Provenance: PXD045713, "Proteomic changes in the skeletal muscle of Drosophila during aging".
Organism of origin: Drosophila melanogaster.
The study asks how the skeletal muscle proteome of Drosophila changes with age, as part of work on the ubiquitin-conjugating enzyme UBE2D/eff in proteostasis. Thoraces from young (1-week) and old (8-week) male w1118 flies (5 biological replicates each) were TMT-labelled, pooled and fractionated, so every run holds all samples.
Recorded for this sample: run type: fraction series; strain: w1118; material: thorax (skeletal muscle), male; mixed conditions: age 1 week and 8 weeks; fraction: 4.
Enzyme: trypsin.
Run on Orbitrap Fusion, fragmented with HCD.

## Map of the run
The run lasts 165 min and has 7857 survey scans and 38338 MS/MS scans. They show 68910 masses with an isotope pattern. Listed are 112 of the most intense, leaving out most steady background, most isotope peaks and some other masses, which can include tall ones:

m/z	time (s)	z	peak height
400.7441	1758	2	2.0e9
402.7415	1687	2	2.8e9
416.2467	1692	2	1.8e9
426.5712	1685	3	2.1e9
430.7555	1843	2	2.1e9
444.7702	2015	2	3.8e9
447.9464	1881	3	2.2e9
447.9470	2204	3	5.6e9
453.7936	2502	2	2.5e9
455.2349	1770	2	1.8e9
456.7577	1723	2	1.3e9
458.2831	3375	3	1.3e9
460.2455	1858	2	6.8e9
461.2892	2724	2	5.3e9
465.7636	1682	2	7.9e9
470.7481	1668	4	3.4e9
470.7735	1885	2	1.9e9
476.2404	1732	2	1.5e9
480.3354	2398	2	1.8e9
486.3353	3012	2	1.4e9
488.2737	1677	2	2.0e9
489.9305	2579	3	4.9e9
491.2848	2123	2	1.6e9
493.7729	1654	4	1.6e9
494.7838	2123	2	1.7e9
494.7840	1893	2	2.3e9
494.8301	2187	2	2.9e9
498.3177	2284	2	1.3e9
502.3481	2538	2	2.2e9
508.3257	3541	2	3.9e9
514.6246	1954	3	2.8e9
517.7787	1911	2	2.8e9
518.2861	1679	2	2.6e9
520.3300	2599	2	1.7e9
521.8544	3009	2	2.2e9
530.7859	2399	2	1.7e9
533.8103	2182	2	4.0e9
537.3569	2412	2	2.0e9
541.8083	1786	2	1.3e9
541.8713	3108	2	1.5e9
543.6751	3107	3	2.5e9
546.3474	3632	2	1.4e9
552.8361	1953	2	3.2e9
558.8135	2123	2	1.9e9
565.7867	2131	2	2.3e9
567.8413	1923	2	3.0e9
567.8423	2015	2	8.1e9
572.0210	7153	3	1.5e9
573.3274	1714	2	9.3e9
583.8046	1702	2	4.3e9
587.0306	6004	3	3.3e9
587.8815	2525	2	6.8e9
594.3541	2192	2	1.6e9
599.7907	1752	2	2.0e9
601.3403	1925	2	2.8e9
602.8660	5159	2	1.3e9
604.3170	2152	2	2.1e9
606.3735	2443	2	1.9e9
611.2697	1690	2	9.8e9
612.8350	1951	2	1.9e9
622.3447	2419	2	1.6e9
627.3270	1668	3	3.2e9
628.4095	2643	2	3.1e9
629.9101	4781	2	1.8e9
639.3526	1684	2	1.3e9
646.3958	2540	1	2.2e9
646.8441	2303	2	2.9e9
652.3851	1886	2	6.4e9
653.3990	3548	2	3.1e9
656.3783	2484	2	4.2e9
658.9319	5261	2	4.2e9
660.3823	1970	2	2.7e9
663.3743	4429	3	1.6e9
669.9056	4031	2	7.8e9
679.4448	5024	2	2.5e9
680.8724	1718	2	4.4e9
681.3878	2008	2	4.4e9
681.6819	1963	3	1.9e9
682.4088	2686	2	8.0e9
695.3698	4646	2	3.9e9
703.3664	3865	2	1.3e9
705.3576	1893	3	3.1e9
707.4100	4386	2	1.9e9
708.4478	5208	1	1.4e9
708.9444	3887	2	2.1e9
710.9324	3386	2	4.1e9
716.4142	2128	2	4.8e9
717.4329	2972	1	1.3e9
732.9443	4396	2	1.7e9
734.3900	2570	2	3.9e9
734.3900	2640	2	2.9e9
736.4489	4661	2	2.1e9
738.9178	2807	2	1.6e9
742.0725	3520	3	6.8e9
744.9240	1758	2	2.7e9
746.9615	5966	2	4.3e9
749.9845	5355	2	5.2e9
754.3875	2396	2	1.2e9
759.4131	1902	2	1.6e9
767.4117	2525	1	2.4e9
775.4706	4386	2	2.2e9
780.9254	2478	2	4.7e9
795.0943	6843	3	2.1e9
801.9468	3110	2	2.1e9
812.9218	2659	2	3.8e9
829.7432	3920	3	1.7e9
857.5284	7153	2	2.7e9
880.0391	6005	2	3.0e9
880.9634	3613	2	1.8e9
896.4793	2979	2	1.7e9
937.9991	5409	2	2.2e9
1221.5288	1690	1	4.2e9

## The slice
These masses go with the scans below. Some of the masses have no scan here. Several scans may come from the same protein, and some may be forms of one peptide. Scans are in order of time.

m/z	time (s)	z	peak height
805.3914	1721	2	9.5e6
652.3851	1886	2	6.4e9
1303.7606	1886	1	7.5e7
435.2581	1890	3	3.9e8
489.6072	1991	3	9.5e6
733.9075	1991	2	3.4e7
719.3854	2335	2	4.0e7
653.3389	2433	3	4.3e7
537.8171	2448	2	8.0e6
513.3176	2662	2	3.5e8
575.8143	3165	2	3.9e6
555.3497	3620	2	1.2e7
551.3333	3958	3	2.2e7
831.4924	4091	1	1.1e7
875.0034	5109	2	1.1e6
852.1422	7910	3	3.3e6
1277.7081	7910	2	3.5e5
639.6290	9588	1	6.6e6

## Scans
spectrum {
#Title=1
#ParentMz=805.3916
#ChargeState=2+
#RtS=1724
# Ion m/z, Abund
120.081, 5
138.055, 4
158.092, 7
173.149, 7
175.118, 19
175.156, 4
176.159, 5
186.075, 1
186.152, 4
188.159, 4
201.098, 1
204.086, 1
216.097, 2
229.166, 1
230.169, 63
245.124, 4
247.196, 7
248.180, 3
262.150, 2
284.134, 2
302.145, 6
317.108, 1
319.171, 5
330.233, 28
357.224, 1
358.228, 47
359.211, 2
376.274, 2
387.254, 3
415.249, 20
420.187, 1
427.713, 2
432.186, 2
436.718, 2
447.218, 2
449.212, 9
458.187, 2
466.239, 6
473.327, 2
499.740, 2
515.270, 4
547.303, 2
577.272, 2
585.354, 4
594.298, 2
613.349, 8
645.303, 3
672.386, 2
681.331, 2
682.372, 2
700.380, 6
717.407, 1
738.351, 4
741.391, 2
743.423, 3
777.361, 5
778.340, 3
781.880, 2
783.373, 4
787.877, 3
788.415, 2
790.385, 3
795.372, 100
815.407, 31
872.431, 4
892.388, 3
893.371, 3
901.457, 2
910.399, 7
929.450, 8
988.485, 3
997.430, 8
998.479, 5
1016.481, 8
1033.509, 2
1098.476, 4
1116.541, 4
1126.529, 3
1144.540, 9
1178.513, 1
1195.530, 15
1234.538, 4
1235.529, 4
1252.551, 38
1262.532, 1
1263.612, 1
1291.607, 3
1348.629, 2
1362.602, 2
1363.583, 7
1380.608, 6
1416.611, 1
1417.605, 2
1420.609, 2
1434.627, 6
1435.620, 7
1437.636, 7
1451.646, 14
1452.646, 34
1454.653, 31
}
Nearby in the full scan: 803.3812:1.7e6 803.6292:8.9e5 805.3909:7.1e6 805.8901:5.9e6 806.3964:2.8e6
Fragment ions: 175.118 (y1 +R), 262.150 (y2 +S), 319.171 (y3 +G), 466.239 (y4 +F), 594.298 (y5 +Q), 681.331 (y6 +S), 738.351 (y7 +G), 795.372 (y8 +G), 910.399 (y9 +D), 997.430 (y10 +S), 1098.476 (y11 +T), 1195.530 (y12 +P), 1252.551 (y13 +G), 358.228 (b1 +[TMT6plex]-Q), 415.249 (b2 +G), 613.349 (b4 +PT), 700.380 (b5 +S), 815.407 (b6 +D), 872.431 (b7 +G), 929.450 (b8 +G), 1016.481 (b9 +S), 1144.540 (b10 +Q), 1291.607 (b11 +F), 1348.629 (b12 +G), 158.092 (y1-NH3), 245.124 (y2-NH3), 302.145 (y3-NH3), 449.212 (y4-NH3), 577.272 (y5-NH3), 777.361 (y8-H2O), 778.340 (y8-NH3), 892.388 (y9-H2O), 893.371 (y9-NH3), 1178.513 (y12-NH3), 1234.538 (y13-H2O), 1235.529 (y13-NH3), 682.372 (b5-H2O), 998.479 (b9-H2O), 1126.529 (b10-H2O), 330.233 (a1), 387.254 (a2), 585.354 (a4), 672.386 (a5), 901.457 (a8), 988.485 (a9), 1116.541 (a10), 1263.612 (a11), 216.097 (int. SQ), 317.108 (int. SDGG), 420.187 (int. GSQF), 458.187 (int. PTSDG), 120.081 (imm(F)), 230.169 (tag ion)
Proposed sequence: [TMT6plex]-QGPTSDGGSQFGSR
Posterior probability: 0.99

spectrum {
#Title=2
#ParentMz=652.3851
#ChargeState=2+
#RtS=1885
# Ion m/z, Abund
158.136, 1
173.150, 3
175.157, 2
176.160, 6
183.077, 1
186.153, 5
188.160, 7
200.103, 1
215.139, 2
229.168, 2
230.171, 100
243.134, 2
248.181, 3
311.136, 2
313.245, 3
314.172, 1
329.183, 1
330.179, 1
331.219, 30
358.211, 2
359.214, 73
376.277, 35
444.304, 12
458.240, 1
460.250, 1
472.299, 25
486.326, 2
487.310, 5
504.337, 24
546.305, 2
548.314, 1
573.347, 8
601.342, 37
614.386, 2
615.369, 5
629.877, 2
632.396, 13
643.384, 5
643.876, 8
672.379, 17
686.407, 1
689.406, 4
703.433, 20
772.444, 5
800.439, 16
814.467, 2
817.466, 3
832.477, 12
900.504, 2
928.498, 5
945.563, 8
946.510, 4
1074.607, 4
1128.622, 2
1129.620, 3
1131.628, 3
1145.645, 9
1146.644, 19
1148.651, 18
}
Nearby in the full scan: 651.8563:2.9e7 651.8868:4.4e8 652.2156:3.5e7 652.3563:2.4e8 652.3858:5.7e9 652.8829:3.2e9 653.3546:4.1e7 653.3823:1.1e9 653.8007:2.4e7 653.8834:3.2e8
Fragment ions: 376.277 (y1 +K[TMT6plex]), 504.337 (y2 +Q), 632.396 (y3 +Q), 703.433 (y4 +A), 832.477 (y5 +E), 945.563 (y6 +I), 359.214 (b1 +[TMT6plex]-E), 472.299 (b2 +I), 601.342 (b3 +E), 672.379 (b4 +A), 800.439 (b5 +Q), 928.498 (b6 +Q), 486.326 (y2-H2O), 487.310 (y2-NH3), 614.386 (y3-H2O), 615.369 (y3-NH3), 686.407 (y4-NH3), 814.467 (y5-H2O), 331.219 (a1), 444.304 (a2), 573.347 (a3), 772.444 (a5), 900.504 (a6), 643.384 (precursor-H2O++), 643.876 (precursor-NH3++), 200.103 (int. AQ), 215.139 (int. IE-CO), 243.134 (int. IE), 314.172 (int. IEA), 230.171 (tag ion)
Proposed sequence: [TMT6plex]-EIEAQQK[TMT6plex]
Posterior probability: 0.99

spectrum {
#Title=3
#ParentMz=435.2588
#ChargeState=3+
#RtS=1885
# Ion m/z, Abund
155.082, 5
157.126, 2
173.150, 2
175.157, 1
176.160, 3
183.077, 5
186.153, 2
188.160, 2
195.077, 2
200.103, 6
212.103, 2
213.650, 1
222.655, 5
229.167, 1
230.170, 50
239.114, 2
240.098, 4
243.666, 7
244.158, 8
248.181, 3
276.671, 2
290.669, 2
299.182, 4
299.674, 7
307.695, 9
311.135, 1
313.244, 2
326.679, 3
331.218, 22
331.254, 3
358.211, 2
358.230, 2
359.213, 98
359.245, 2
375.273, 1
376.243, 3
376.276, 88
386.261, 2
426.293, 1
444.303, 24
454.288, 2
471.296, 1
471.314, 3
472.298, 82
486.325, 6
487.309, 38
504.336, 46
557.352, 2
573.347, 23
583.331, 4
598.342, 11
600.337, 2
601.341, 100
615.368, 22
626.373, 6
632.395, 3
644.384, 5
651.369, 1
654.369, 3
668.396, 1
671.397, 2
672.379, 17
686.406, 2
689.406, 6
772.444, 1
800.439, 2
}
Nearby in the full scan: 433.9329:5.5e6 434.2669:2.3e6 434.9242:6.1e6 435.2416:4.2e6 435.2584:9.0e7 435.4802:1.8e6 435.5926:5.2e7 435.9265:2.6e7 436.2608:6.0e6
The same neutral mass as scan 2, at another charge and at about the same time. Shared peaks include scan 2's b1, b2, b3, b4, b5, y1, y2 and y3.
Fragment ions: 376.276 (y1 +K[TMT6plex]), 504.336 (y2 +Q), 632.395 (y3 +Q), 359.213 (b1 +[TMT6plex]-E), 472.298 (b2 +I), 601.341 (b3 +E), 672.379 (b4 +A), 800.439 (b5 +Q), 486.325 (y2-H2O), 487.309 (y2-NH3), 244.158 (y2-NH3++), 615.368 (y3-NH3), 686.406 (y4-NH3), 454.288 (b2-H2O), 583.331 (b3-H2O), 654.369 (b4-H2O), 331.218 (a1), 444.303 (a2), 573.347 (a3), 644.384 (a4), 772.444 (a5), 200.103 (int. AQ), 230.170 (tag ion)
Proposed sequence: [TMT6plex]-EIEAQQK[TMT6plex]
Posterior probability: 0.99

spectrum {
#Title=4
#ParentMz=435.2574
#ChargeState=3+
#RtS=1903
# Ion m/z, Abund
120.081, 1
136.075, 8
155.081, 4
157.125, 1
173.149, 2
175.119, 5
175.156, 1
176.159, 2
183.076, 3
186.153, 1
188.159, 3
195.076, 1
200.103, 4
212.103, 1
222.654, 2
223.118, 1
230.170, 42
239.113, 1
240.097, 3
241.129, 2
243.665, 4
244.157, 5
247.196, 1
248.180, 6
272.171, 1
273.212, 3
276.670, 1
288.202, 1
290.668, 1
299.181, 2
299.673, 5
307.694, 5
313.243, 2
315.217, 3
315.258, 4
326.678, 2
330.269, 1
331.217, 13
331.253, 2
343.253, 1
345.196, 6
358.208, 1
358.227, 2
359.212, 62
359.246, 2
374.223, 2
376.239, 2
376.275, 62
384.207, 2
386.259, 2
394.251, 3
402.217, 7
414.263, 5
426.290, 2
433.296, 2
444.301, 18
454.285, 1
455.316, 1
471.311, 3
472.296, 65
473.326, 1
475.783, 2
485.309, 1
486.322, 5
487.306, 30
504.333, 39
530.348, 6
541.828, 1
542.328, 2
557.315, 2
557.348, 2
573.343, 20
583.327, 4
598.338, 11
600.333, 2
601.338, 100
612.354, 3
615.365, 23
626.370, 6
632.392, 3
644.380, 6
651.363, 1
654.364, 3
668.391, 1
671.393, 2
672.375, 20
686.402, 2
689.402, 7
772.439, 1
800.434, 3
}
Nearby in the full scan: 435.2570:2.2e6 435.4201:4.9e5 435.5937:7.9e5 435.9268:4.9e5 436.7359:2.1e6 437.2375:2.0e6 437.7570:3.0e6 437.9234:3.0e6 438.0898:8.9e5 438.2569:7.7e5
The same precursor as scan 3 and at about the same time. The peaks in common include that scan's b1, b2, b3, b4, b5, y1, y2 and y3.
Fragment ions: 376.275 (y1 +K[TMT6plex]), 504.333 (y2 +Q), 632.392 (y3 +Q), 359.212 (b1 +[TMT6plex]-E), 472.296 (b2 +I), 601.338 (b3 +E), 672.375 (b4 +A), 800.434 (b5 +Q), 359.246 (y1-NH3), 486.322 (y2-H2O), 487.306 (y2-NH3), 244.157 (y2-NH3++), 615.365 (y3-NH3), 686.402 (y4-NH3), 454.285 (b2-H2O), 583.327 (b3-H2O), 654.364 (b4-H2O), 331.217 (a1), 444.301 (a2), 573.343 (a3), 644.380 (a4), 772.439 (a5), 200.103 (int. AQ), 230.170 (tag ion)
Proposed sequence: [TMT6plex]-EIEAQQK[TMT6plex]
Posterior probability: 0.99

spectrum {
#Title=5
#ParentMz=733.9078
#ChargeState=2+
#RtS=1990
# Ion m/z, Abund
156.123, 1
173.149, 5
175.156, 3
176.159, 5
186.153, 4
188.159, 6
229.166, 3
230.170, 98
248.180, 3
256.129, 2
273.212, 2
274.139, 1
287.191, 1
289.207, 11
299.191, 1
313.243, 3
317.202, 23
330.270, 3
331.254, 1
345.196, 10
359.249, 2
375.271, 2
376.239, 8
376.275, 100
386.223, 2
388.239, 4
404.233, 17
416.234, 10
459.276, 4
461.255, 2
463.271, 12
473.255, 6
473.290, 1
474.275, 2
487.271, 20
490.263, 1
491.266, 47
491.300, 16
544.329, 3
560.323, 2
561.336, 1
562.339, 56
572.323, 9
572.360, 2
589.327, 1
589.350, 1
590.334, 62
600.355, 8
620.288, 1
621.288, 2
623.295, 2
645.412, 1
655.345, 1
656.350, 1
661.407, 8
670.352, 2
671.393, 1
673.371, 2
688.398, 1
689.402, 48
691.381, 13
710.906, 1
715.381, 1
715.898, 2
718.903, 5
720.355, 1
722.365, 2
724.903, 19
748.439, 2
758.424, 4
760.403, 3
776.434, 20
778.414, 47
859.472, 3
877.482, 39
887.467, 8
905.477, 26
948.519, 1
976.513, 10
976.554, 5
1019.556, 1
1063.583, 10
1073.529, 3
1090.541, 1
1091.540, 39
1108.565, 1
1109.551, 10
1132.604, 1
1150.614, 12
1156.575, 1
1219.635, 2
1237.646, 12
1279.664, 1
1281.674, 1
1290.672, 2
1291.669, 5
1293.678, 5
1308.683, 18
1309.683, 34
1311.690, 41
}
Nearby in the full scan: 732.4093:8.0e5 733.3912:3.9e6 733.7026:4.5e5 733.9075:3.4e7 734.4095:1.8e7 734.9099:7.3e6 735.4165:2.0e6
Fragment ions: 376.275 (y1 +K[TMT6plex]), 491.300 (y2 +D), 562.339 (y3 +A), 691.381 (y4 +E), 778.414 (y5 +S), 877.482 (y6 +V), 976.554 (y7 +V), 1063.583 (y8 +S), 1150.614 (y9 +S), 317.202 (b1 +[TMT6plex]-S), 404.233 (b2 +S), 491.266 (b3 +S), 590.334 (b4 +V), 689.402 (b5 +V), 776.434 (b6 +S), 905.477 (b7 +E), 976.513 (b8 +A), 1091.540 (b9 +D), 359.249 (y1-NH3), 473.290 (y2-H2O), 474.275 (y2-NH3), 544.329 (y3-H2O), 673.371 (y4-H2O), 760.403 (y5-H2O), 859.472 (y6-H2O), 1132.604 (y9-H2O), 386.223 (b2-H2O), 473.255 (b3-H2O), 572.323 (b4-H2O), 671.393 (b5-H2O), 758.424 (b6-H2O), 887.467 (b7-H2O), 1073.529 (b9-H2O), 289.207 (a1), 376.239 (a2), 463.271 (a3), 661.407 (a5), 748.439 (a6), 948.519 (a8), 724.903 (precursor-H2O++), 256.129 (int. SSV-H2O), 274.139 (int. SSV), 230.170 (tag ion)
Proposed sequence: [TMT6plex]-SSSVVSEADK[TMT6plex]
Posterior probability: 0.99

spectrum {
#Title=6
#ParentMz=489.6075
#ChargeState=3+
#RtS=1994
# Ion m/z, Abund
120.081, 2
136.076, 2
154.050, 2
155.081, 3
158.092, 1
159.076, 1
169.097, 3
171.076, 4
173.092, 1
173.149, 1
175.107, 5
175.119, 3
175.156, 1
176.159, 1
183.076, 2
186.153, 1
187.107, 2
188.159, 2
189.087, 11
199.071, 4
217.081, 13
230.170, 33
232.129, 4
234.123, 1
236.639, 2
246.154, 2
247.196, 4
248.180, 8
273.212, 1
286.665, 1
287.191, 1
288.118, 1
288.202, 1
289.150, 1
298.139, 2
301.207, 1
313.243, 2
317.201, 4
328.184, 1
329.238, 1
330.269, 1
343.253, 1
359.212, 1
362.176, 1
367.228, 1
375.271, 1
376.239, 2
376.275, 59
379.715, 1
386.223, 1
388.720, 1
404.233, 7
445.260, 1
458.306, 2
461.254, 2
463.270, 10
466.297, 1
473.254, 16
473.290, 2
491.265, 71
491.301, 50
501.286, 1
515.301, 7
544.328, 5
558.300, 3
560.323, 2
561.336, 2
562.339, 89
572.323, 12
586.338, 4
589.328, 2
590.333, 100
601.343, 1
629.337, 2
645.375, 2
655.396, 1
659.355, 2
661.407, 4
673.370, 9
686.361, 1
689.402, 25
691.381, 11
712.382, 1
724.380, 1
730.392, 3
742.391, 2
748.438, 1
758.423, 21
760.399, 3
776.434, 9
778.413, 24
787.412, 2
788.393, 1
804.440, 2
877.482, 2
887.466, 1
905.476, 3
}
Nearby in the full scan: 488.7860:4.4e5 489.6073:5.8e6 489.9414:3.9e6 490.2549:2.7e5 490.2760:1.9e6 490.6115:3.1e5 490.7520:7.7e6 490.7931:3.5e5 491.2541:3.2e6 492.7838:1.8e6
The same neutral mass as scan 5, in a different charge state and at about the same time. Recurring here: that scan's b6, b7, y1, y2, y3, y4, y5 and y6.
Fragment ions: 376.275 (y1 +K[TMT6plex]), 491.301 (y2 +D), 246.154 (y2++), 562.339 (y3 +A), 691.381 (y4 +E), 778.413 (y5 +S), 877.482 (y6 +V), 317.201 (b1 +[TMT6plex]-S), 404.233 (b2 +S), 491.265 (b3 +S), 590.333 (b4 +V), 689.402 (b5 +V), 776.434 (b6 +S), 905.476 (b7 +E), 473.290 (y2-H2O), 544.328 (y3-H2O), 673.370 (y4-H2O), 760.399 (y5-H2O), 386.223 (b2-H2O), 473.254 (b3-H2O), 572.323 (b4-H2O), 758.423 (b6-H2O), 887.466 (b7-H2O), 376.239 (a2), 463.270 (a3), 661.407 (a5), 748.438 (a6), 169.097 (int. SV-H2O), 187.107 (int. SV), 189.087 (int. SE-CO), 199.071 (int. SE-H2O), 217.081 (int. SE), 288.118 (int. SEA), 230.170 (tag ion)
Proposed sequence: [TMT6plex]-SSSVVSEADK[TMT6plex]
Posterior probability: 0.99

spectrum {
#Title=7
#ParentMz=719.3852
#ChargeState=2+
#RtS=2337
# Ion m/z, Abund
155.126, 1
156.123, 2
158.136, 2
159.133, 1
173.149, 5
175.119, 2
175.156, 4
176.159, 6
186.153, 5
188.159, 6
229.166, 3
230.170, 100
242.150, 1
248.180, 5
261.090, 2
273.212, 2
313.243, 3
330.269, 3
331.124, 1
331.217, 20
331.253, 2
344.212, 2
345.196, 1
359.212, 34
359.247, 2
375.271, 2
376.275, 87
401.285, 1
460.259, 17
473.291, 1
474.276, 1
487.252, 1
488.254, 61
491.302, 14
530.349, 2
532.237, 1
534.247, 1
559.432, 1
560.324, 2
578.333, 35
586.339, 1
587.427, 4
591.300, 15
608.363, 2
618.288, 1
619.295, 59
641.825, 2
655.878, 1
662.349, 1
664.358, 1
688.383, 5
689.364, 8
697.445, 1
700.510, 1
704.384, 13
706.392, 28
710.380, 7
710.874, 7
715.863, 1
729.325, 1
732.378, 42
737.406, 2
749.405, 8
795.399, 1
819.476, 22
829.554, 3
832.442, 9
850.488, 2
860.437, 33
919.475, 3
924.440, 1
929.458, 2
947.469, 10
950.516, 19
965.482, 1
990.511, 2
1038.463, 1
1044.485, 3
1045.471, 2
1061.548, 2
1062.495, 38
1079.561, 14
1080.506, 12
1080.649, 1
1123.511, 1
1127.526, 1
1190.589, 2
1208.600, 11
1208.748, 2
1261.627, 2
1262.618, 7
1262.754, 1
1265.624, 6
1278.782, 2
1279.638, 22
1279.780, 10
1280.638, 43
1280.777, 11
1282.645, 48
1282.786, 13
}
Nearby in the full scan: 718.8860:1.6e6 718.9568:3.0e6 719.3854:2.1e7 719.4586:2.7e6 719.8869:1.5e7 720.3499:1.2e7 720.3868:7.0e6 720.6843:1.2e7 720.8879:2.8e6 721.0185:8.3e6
Fragment ions: 376.275 (y1 +K[TMT6plex]), 491.302 (y2 +D), 578.333 (y3 +S), 706.392 (y4 +Q), 819.476 (y5 +L), 950.516 (y6 +M), 1079.561 (y7 +E), 359.212 (b1 +[TMT6plex]-E), 488.254 (b2 +E), 619.295 (b3 +M), 732.378 (b4 +L), 860.437 (b5 +Q), 947.469 (b6 +S), 1062.495 (b7 +D), 359.247 (y1-NH3), 473.291 (y2-H2O), 474.276 (y2-NH3), 560.324 (y3-H2O), 688.383 (y4-H2O), 689.364 (y4-NH3), 1061.548 (y7-H2O), 929.458 (b6-H2O), 1044.485 (b7-H2O), 1045.471 (b7-NH3), 331.217 (a1), 460.259 (a2), 591.300 (a3), 704.384 (a4), 832.442 (a5), 919.475 (a6), 710.380 (precursor-H2O++), 710.874 (precursor-NH3++), 242.150 (int. LQ), 261.090 (int. EM), 331.124 (int. QSD), 230.170 (tag ion)
Proposed sequence: [TMT6plex]-EEMLQSDK[TMT6plex]
Posterior probability: 0.99

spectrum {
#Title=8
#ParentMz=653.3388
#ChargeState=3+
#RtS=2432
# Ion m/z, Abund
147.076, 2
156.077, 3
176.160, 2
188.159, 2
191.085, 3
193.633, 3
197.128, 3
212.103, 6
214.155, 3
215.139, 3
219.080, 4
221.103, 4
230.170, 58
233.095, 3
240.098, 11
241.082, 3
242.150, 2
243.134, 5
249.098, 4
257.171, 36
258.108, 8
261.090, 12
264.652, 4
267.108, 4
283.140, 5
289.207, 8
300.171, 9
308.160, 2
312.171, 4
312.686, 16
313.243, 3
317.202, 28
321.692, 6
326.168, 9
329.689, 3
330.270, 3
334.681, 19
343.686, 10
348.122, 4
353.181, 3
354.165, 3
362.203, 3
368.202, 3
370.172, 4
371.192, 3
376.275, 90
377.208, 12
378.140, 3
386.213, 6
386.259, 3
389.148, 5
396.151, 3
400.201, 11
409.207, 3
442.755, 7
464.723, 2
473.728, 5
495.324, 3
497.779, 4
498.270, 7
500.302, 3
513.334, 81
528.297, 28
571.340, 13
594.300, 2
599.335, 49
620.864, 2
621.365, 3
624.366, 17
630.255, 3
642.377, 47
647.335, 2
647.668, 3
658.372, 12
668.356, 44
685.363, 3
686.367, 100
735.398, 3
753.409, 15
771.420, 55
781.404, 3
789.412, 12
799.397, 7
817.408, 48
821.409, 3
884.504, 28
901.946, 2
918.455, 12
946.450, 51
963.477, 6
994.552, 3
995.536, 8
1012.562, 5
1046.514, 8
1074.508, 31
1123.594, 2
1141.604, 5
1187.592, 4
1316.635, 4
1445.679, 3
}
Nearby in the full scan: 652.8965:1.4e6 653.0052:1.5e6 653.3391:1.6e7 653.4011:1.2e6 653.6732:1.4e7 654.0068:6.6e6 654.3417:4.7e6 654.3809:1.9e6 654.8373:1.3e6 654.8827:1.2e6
Fragment ions: 376.275 (y1 +K[TMT6plex]), 513.334 (y2 +H), 257.171 (y2++), 642.377 (y3 +E), 321.692 (y3++), 771.420 (y4 +E), 386.213 (y4++), 884.504 (y5 +L), 442.755 (y5++), 1012.562 (y6 +Q), 1141.604 (y7 +E), 821.409 (y12++), 317.202 (b1 +[TMT6plex]-S), 528.297 (b3 +PN), 599.335 (b4 +A), 686.367 (b5 +S), 817.408 (b6 +M), 946.450 (b7 +E), 1074.508 (b8 +Q), 1187.592 (b9 +L), 1316.635 (b10 +E), 1445.679 (b11 +E), 495.324 (y2-H2O), 624.366 (y3-H2O), 312.686 (y3-H2O++), 753.409 (y4-H2O), 377.208 (y4-H2O++), 994.552 (y6-H2O), 995.536 (y6-NH3), 497.779 (y6-H2O++), 498.270 (y6-NH3++), 1123.594 (y7-H2O), 668.356 (b5-H2O), 799.397 (b6-H2O), 289.207 (a1), 386.259 (a2), 500.302 (a3), 571.340 (a4), 658.372 (a5), 789.412 (a6), 918.455 (a7), 1046.514 (a8), 647.335 (precursor-H2O+++), 647.668 (precursor-NH3+++), 191.085 (int. SM-CO), 212.103 (int. PN), 214.155 (int. QL-CO), 215.139 (int. LE-CO), 219.080 (int. SM), 233.095 (int. ME-CO), 240.098 (int. EQ-H2O), 242.150 (int. QL), 243.134 (int. LE), 249.098 (int. EH-H2O), 258.108 (int. EQ), 261.090 (int. ME), 267.108 (int. EH), 283.140 (int. PNA), 348.122 (int. SME), 353.181 (int. EQL-H2O), 370.172 (int. PNAS), 371.192 (int. EQL), 378.140 (int. EEH-H2O), 389.148 (int. MEQ), 396.151 (int. EEH), 630.255 (int. PNASME), 230.170 (tag ion)
Proposed sequence: [TMT6plex]-SPNASMEQLEEHK[TMT6plex]
Posterior probability: 0.99

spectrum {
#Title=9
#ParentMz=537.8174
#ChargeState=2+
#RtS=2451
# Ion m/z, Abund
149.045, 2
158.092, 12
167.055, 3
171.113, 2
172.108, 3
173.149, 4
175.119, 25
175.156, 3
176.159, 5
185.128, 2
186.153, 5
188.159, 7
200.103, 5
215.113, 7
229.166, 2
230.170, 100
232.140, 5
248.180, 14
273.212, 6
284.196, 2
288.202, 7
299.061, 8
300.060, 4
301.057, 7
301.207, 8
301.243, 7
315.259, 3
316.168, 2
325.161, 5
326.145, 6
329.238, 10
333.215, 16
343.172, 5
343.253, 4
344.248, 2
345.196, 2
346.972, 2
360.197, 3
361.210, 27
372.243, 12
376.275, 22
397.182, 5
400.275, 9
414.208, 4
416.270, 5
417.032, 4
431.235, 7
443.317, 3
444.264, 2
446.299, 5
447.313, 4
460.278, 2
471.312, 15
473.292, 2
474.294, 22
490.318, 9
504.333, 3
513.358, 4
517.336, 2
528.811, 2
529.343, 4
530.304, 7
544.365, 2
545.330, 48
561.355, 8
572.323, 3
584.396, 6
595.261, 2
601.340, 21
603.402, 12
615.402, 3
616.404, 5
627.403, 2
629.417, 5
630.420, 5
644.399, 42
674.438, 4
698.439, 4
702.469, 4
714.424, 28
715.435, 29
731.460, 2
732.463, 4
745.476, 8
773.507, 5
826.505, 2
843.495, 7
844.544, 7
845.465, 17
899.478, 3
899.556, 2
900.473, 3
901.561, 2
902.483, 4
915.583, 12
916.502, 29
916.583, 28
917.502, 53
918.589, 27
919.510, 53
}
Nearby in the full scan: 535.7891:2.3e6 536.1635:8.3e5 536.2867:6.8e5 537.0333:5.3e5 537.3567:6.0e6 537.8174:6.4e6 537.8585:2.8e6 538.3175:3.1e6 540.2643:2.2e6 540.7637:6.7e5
Fragment ions: 175.119 (y1 +R), 232.140 (y2 +G), 360.197 (y3 +Q), 431.235 (y4 +A), 530.304 (y5 +V), 601.340 (y6 +A), 714.424 (y7 +I), 361.210 (b1 +[TMT6plex]-M), 474.294 (b2 +I), 545.330 (b3 +A), 644.399 (b4 +V), 715.435 (b5 +A), 843.495 (b6 +Q), 158.092 (y1-NH3), 215.113 (y2-NH3), 343.172 (y3-NH3), 414.208 (y4-NH3), 333.215 (a1), 446.299 (a2), 517.336 (a3), 616.404 (a4), 528.811 (precursor-H2O++), 284.196 (int. IAV), 230.170 (tag ion)
Proposed sequence: [TMT6plex]-MIAVAQGR
Posterior probability: 0.99

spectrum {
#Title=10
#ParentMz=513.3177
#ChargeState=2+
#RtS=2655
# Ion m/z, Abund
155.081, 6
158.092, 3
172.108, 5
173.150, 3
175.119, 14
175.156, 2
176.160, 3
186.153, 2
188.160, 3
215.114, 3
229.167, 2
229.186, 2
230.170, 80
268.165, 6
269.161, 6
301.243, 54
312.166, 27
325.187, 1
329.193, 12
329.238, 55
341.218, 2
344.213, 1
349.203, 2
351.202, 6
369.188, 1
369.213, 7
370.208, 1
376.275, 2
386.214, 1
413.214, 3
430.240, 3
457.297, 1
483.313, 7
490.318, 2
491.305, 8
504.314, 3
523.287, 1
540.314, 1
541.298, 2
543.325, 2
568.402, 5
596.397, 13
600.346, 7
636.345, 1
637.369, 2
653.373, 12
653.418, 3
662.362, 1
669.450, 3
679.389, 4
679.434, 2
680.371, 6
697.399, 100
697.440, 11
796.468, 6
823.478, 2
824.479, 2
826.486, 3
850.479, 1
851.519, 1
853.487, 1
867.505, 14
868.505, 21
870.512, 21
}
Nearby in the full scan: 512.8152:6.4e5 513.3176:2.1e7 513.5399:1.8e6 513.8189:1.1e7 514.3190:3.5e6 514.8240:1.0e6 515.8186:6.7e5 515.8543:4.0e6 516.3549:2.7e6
Fragment ions: 175.119 (y1 +R), 329.193 (y3 +PG), 430.240 (y4 +T), 543.325 (y5 +L), 600.346 (y6 +G), 697.399 (y7 +P), 349.203 (y7++), 329.238 (b1 +[TMT6plex]-V), 483.313 (b3 +PG), 596.397 (b4 +L), 697.440 (b5 +T), 851.519 (b7 +PG), 158.092 (y1-NH3), 215.114 (y2-NH3), 312.166 (y3-NH3), 413.214 (y4-NH3), 679.389 (y7-H2O), 680.371 (y7-NH3), 679.434 (b5-H2O), 301.243 (a1), 568.402 (a4), 669.450 (a5), 504.314 (precursor-H2O++), 155.081 (int. PG), 268.165 (int. PGL), 369.213 (int. PGLT), 523.287 (int. PGLTPG), 230.170 (tag ion)
Proposed sequence: [TMT6plex]-VPGLTPGR
Posterior probability: 0.99

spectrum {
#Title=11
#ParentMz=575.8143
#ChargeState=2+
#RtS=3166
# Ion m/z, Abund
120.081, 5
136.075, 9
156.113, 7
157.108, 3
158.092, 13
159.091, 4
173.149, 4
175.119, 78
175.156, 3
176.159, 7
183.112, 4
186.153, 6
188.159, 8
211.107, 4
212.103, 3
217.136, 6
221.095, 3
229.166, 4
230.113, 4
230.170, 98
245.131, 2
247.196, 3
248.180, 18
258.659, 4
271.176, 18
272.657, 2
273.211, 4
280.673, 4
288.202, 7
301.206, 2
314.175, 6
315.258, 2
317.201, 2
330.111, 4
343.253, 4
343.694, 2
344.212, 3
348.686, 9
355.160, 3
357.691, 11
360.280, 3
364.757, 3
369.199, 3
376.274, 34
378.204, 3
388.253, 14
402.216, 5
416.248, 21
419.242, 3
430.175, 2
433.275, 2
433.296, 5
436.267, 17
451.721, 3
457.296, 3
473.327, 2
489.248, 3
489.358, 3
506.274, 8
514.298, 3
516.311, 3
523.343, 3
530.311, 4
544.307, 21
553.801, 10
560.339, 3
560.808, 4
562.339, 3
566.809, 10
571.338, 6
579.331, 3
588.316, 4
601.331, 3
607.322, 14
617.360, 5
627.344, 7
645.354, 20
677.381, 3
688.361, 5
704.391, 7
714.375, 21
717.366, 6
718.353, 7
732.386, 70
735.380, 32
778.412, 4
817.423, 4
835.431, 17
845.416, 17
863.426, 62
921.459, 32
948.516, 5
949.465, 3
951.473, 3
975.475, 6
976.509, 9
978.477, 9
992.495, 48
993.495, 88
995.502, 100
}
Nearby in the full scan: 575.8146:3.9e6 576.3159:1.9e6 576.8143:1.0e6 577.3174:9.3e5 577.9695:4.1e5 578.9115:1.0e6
Fragment ions: 175.119 (y1 +R), 288.202 (y2 +I), 419.242 (y3 +M), 506.274 (y4 +S), 607.322 (y5 +T), 735.380 (y6 +Q), 416.248 (b1 +[TMT6plex]-W), 544.307 (b2 +Q), 645.354 (b3 +T), 732.386 (b4 +S), 863.426 (b5 +M), 976.509 (b6 +I), 157.108 (y1-H2O), 158.092 (y1-NH3), 271.176 (y2-NH3), 402.216 (y3-NH3), 489.248 (y4-NH3), 717.366 (y6-H2O), 718.353 (y6-NH3), 627.344 (b3-H2O), 714.375 (b4-H2O), 845.416 (b5-H2O), 388.253 (a1), 516.311 (a2), 617.360 (a3), 704.391 (a4), 835.431 (a5), 948.516 (a6), 566.809 (precursor-H2O++), 159.091 (imm(W)), 230.170 (tag ion)
Proposed sequence: [TMT6plex]-WQTSMIR
Posterior probability: 0.99

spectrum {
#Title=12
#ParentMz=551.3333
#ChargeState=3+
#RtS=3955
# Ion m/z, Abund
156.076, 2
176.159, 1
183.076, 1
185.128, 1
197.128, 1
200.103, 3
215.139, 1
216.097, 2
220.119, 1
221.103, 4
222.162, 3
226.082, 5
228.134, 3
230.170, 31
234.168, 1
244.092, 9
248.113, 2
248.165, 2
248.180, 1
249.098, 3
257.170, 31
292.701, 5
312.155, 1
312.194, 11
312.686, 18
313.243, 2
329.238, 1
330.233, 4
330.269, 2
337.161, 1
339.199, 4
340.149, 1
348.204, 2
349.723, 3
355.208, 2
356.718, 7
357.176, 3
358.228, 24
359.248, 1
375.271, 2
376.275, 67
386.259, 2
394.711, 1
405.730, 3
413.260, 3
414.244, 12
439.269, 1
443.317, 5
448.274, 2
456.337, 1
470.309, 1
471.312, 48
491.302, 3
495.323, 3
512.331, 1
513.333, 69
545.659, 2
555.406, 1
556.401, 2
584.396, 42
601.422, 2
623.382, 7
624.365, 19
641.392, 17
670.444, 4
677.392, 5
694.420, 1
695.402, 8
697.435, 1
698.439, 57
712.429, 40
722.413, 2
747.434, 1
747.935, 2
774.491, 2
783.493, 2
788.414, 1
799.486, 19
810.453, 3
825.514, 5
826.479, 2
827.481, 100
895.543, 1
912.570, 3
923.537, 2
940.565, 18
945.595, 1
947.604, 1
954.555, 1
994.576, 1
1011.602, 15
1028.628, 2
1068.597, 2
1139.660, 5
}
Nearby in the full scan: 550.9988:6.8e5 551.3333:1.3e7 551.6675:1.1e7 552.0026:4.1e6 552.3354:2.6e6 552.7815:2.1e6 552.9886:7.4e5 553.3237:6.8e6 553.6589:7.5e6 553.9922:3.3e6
Fragment ions: 376.275 (y1 +K[TMT6plex]), 513.333 (y2 +H), 257.170 (y2++), 641.392 (y3 +Q), 712.429 (y4 +A), 356.718 (y4++), 825.514 (y5 +I), 413.260 (y5++), 954.555 (y6 +E), 1068.597 (y7 +N), 358.228 (b1 +[TMT6plex]-Q), 471.312 (b2 +I), 584.396 (b3 +L), 698.439 (b4 +N), 827.481 (b5 +E), 940.565 (b6 +I), 1011.602 (b7 +A), 1139.660 (b8 +Q), 359.248 (y1-NH3), 495.323 (y2-H2O), 623.382 (y3-H2O), 624.365 (y3-NH3), 312.686 (y3-NH3++), 694.420 (y4-H2O), 695.402 (y4-NH3), 348.204 (y4-NH3++), 810.453 (b5-NH3), 923.537 (b6-NH3), 994.576 (b7-NH3), 330.233 (a1), 443.317 (a2), 556.401 (a3), 670.444 (a4), 799.486 (a5), 912.570 (a6), 545.659 (precursor-NH3+++), 185.128 (int. IA), 200.103 (int. AQ), 216.097 (int. NE-CO), 226.082 (int. NE-H2O), 228.134 (int. LN), 244.092 (int. NE), 337.161 (int. AQH), 357.176 (int. LNE), 230.170 (tag ion)
Proposed sequence: [TMT6plex]-QILNEIAQHK[TMT6plex]
Posterior probability: 0.99

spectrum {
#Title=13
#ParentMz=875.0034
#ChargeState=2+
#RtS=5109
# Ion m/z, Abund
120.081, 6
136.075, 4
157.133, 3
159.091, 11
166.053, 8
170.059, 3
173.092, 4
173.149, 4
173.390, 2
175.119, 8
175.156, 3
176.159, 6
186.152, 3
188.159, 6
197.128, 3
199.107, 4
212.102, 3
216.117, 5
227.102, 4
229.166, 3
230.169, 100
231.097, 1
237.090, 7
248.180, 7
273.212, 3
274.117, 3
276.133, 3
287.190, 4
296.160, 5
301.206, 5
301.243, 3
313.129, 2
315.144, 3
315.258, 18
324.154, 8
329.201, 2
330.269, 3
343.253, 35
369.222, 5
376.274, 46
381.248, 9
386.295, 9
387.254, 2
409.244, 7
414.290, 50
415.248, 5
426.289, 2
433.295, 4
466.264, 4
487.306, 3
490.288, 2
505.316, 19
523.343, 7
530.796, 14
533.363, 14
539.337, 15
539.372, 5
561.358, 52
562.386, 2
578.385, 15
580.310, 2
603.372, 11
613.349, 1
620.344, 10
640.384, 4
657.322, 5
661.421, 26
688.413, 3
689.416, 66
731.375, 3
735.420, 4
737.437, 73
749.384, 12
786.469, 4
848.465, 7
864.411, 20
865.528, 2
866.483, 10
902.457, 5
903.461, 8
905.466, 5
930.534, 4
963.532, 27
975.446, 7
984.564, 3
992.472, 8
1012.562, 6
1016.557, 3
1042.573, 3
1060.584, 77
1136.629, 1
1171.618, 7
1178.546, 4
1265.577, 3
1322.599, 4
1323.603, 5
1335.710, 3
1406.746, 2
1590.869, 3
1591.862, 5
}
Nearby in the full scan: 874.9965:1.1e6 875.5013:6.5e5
Fragment ions: 376.274 (y1 +K[TMT6plex]), 539.337 (y2 +Y), 640.384 (y3 +T), 737.437 (y4 +P), 866.483 (y5 +E), 963.532 (y6 +P), 1060.584 (y7 +P), 530.796 (y7++), 1335.710 (y9 +FQ), 1406.746 (y10 +A), 343.253 (b1 +[TMT6plex]-L), 414.290 (b2 +A), 561.358 (b3 +F), 689.416 (b4 +Q), 786.469 (b5 +P), 1012.562 (b7 +PE), 848.465 (y5-H2O), 1042.573 (y7-H2O), 1171.618 (y8-NH3), 315.258 (a1), 386.295 (a2), 533.363 (a3), 661.421 (a4), 984.564 (a7), 199.107 (int. PT), 227.102 (int. PE), 276.133 (int. FQ), 324.154 (int. PPE), 120.081 (imm(F)), 136.075 (imm(Y)), 230.169 (tag ion)
Proposed sequence: [TMT6plex]-LAFQPPEPTYK[TMT6plex]
Posterior probability: 0.99

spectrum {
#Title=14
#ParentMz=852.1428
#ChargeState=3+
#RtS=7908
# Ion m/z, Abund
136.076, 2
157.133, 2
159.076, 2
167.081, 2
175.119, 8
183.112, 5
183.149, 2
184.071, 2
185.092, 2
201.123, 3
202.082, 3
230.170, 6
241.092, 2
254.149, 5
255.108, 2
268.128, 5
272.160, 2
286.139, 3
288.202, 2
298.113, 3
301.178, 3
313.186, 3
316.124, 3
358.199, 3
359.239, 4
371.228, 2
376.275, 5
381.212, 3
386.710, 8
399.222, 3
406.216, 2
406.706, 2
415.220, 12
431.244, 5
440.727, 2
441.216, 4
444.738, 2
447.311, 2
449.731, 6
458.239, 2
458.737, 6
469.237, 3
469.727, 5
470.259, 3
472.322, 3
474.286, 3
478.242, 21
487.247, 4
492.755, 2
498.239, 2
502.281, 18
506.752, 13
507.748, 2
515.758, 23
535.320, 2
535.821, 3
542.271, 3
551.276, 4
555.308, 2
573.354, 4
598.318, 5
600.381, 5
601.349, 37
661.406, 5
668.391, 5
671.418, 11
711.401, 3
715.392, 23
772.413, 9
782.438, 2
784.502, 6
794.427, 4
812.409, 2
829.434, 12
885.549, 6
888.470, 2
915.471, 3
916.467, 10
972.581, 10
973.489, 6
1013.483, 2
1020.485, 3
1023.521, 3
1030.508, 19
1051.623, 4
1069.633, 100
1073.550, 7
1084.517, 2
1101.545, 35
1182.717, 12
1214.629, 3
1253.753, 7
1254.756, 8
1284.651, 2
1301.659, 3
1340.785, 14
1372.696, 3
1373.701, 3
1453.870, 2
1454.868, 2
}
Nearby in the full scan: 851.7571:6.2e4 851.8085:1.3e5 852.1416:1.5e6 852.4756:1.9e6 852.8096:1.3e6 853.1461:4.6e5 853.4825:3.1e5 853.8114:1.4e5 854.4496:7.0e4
Fragment ions: 175.119 (y1 +R), 288.202 (y2 +L), 359.239 (y3 +A), 472.322 (y4 +L), 600.381 (y5 +Q), 671.418 (y6 +A), 784.502 (y7 +L), 885.549 (y8 +T), 972.581 (y9 +S), 1069.633 (y10 +P), 535.320 (y10++), 1182.717 (y11 +L), 1253.753 (y12 +A), 1340.785 (y13 +S), 1453.870 (y14 +I), 431.244 (b2 +[TMT6plex]-SN), 502.281 (b3 +A), 601.349 (b4 +V), 715.392 (b5 +N), 772.413 (b6 +G), 829.434 (b7 +G), 916.467 (b8 +S), 973.489 (b9 +G), 1030.508 (b10 +G), 1101.545 (b11 +A), 1214.629 (b12 +I), 1301.659 (b13 +S), 1372.696 (b14 +A), 1051.623 (y10-H2O), 812.409 (b7-NH3), 1013.483 (b10-NH3), 1084.517 (b11-NH3), 474.286 (a3), 573.354 (a4), 888.470 (a8), 1073.550 (a11), 159.076 (int. SA), 167.081 (int. PS-H2O), 183.112 (int. IS-H2O), 184.071 (int. GGS-H2O), 185.092 (int. PS), 201.123 (int. IS), 202.082 (int. GGS), 254.149 (int. AIS-H2O), 268.128 (int. PST-H2O), 272.160 (int. AIS), 286.139 (int. PST), 313.186 (int. LAQ), 316.124 (int. NGGS), 399.222 (int. LPST), 470.259 (int. PSTLA), 598.318 (int. PSTLAQ), 230.170 (tag ion), 535.821 (y10++ M+1), 1254.756 (y12 M+1), 1373.701 (b14 M+1), 1454.868 (y14 M+1)
Proposed sequence: [TMT6plex]-SNAVNGGSGGAISALPSTLAQLALR
Posterior probability: 0.99

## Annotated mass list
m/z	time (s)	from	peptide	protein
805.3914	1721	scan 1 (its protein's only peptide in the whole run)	[TMT6plex]-QGPTSDGGSQFGSR	kermit (rests on one peptide)
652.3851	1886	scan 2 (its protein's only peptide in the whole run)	[TMT6plex]-EIEAQQK[TMT6plex]	ATPsynE (rests on one peptide)
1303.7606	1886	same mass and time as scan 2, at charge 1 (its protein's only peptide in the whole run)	[TMT6plex]-EIEAQQK[TMT6plex]	ATPsynE (rests on one peptide)
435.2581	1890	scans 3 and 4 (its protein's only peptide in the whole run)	[TMT6plex]-EIEAQQK[TMT6plex]	ATPsynE (rests on one peptide)
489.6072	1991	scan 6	[TMT6plex]-SSSVVSEADK[TMT6plex]	SNF4Agamma
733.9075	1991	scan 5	[TMT6plex]-SSSVVSEADK[TMT6plex]	SNF4Agamma
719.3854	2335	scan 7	[TMT6plex]-EEMLQSDK[TMT6plex]	poe
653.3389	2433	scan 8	[TMT6plex]-SPNASMEQLEEHK[TMT6plex]	SNF4Agamma
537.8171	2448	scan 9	[TMT6plex]-MIAVAQGR	poe
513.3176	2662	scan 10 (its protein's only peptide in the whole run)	[TMT6plex]-VPGLTPGR	nrv2 (rests on one peptide)
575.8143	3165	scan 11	[TMT6plex]-WQTSMIR	poe
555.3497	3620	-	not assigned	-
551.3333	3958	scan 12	[TMT6plex]-QILNEIAQHK[TMT6plex]	pnut
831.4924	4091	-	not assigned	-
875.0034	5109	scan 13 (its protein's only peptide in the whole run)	[TMT6plex]-LAFQPPEPTYK[TMT6plex]	palmitoyl-protein hydrolase (A0A4D6K2Q0) (rests on one peptide)
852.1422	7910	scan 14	[TMT6plex]-SNAVNGGSGGAISALPSTLAQLALR	pnut
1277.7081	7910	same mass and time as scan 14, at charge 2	[TMT6plex]-SNAVNGGSGGAISALPSTLAQLALR	pnut
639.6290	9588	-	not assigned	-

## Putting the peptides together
- Scans 5, 6 and 8: 2 peptides of LD22662p (SNF4Agamma, Q9VDD2). These scans cover residues 831-840 and 996-1008 of its 1400 residues.
- Scans 7, 9 and 11: 3 peptides of Protein purity of essence (poe, Q9VLT5). These scans cover residues 699-705, 2545-2552 and 5191-5198 of its 5322 residues.
- Scans 12 and 14: 2 peptides of Protein peanut (pnut, P40797). These scans cover residues 6-30 and 303-312 of its 539 residues.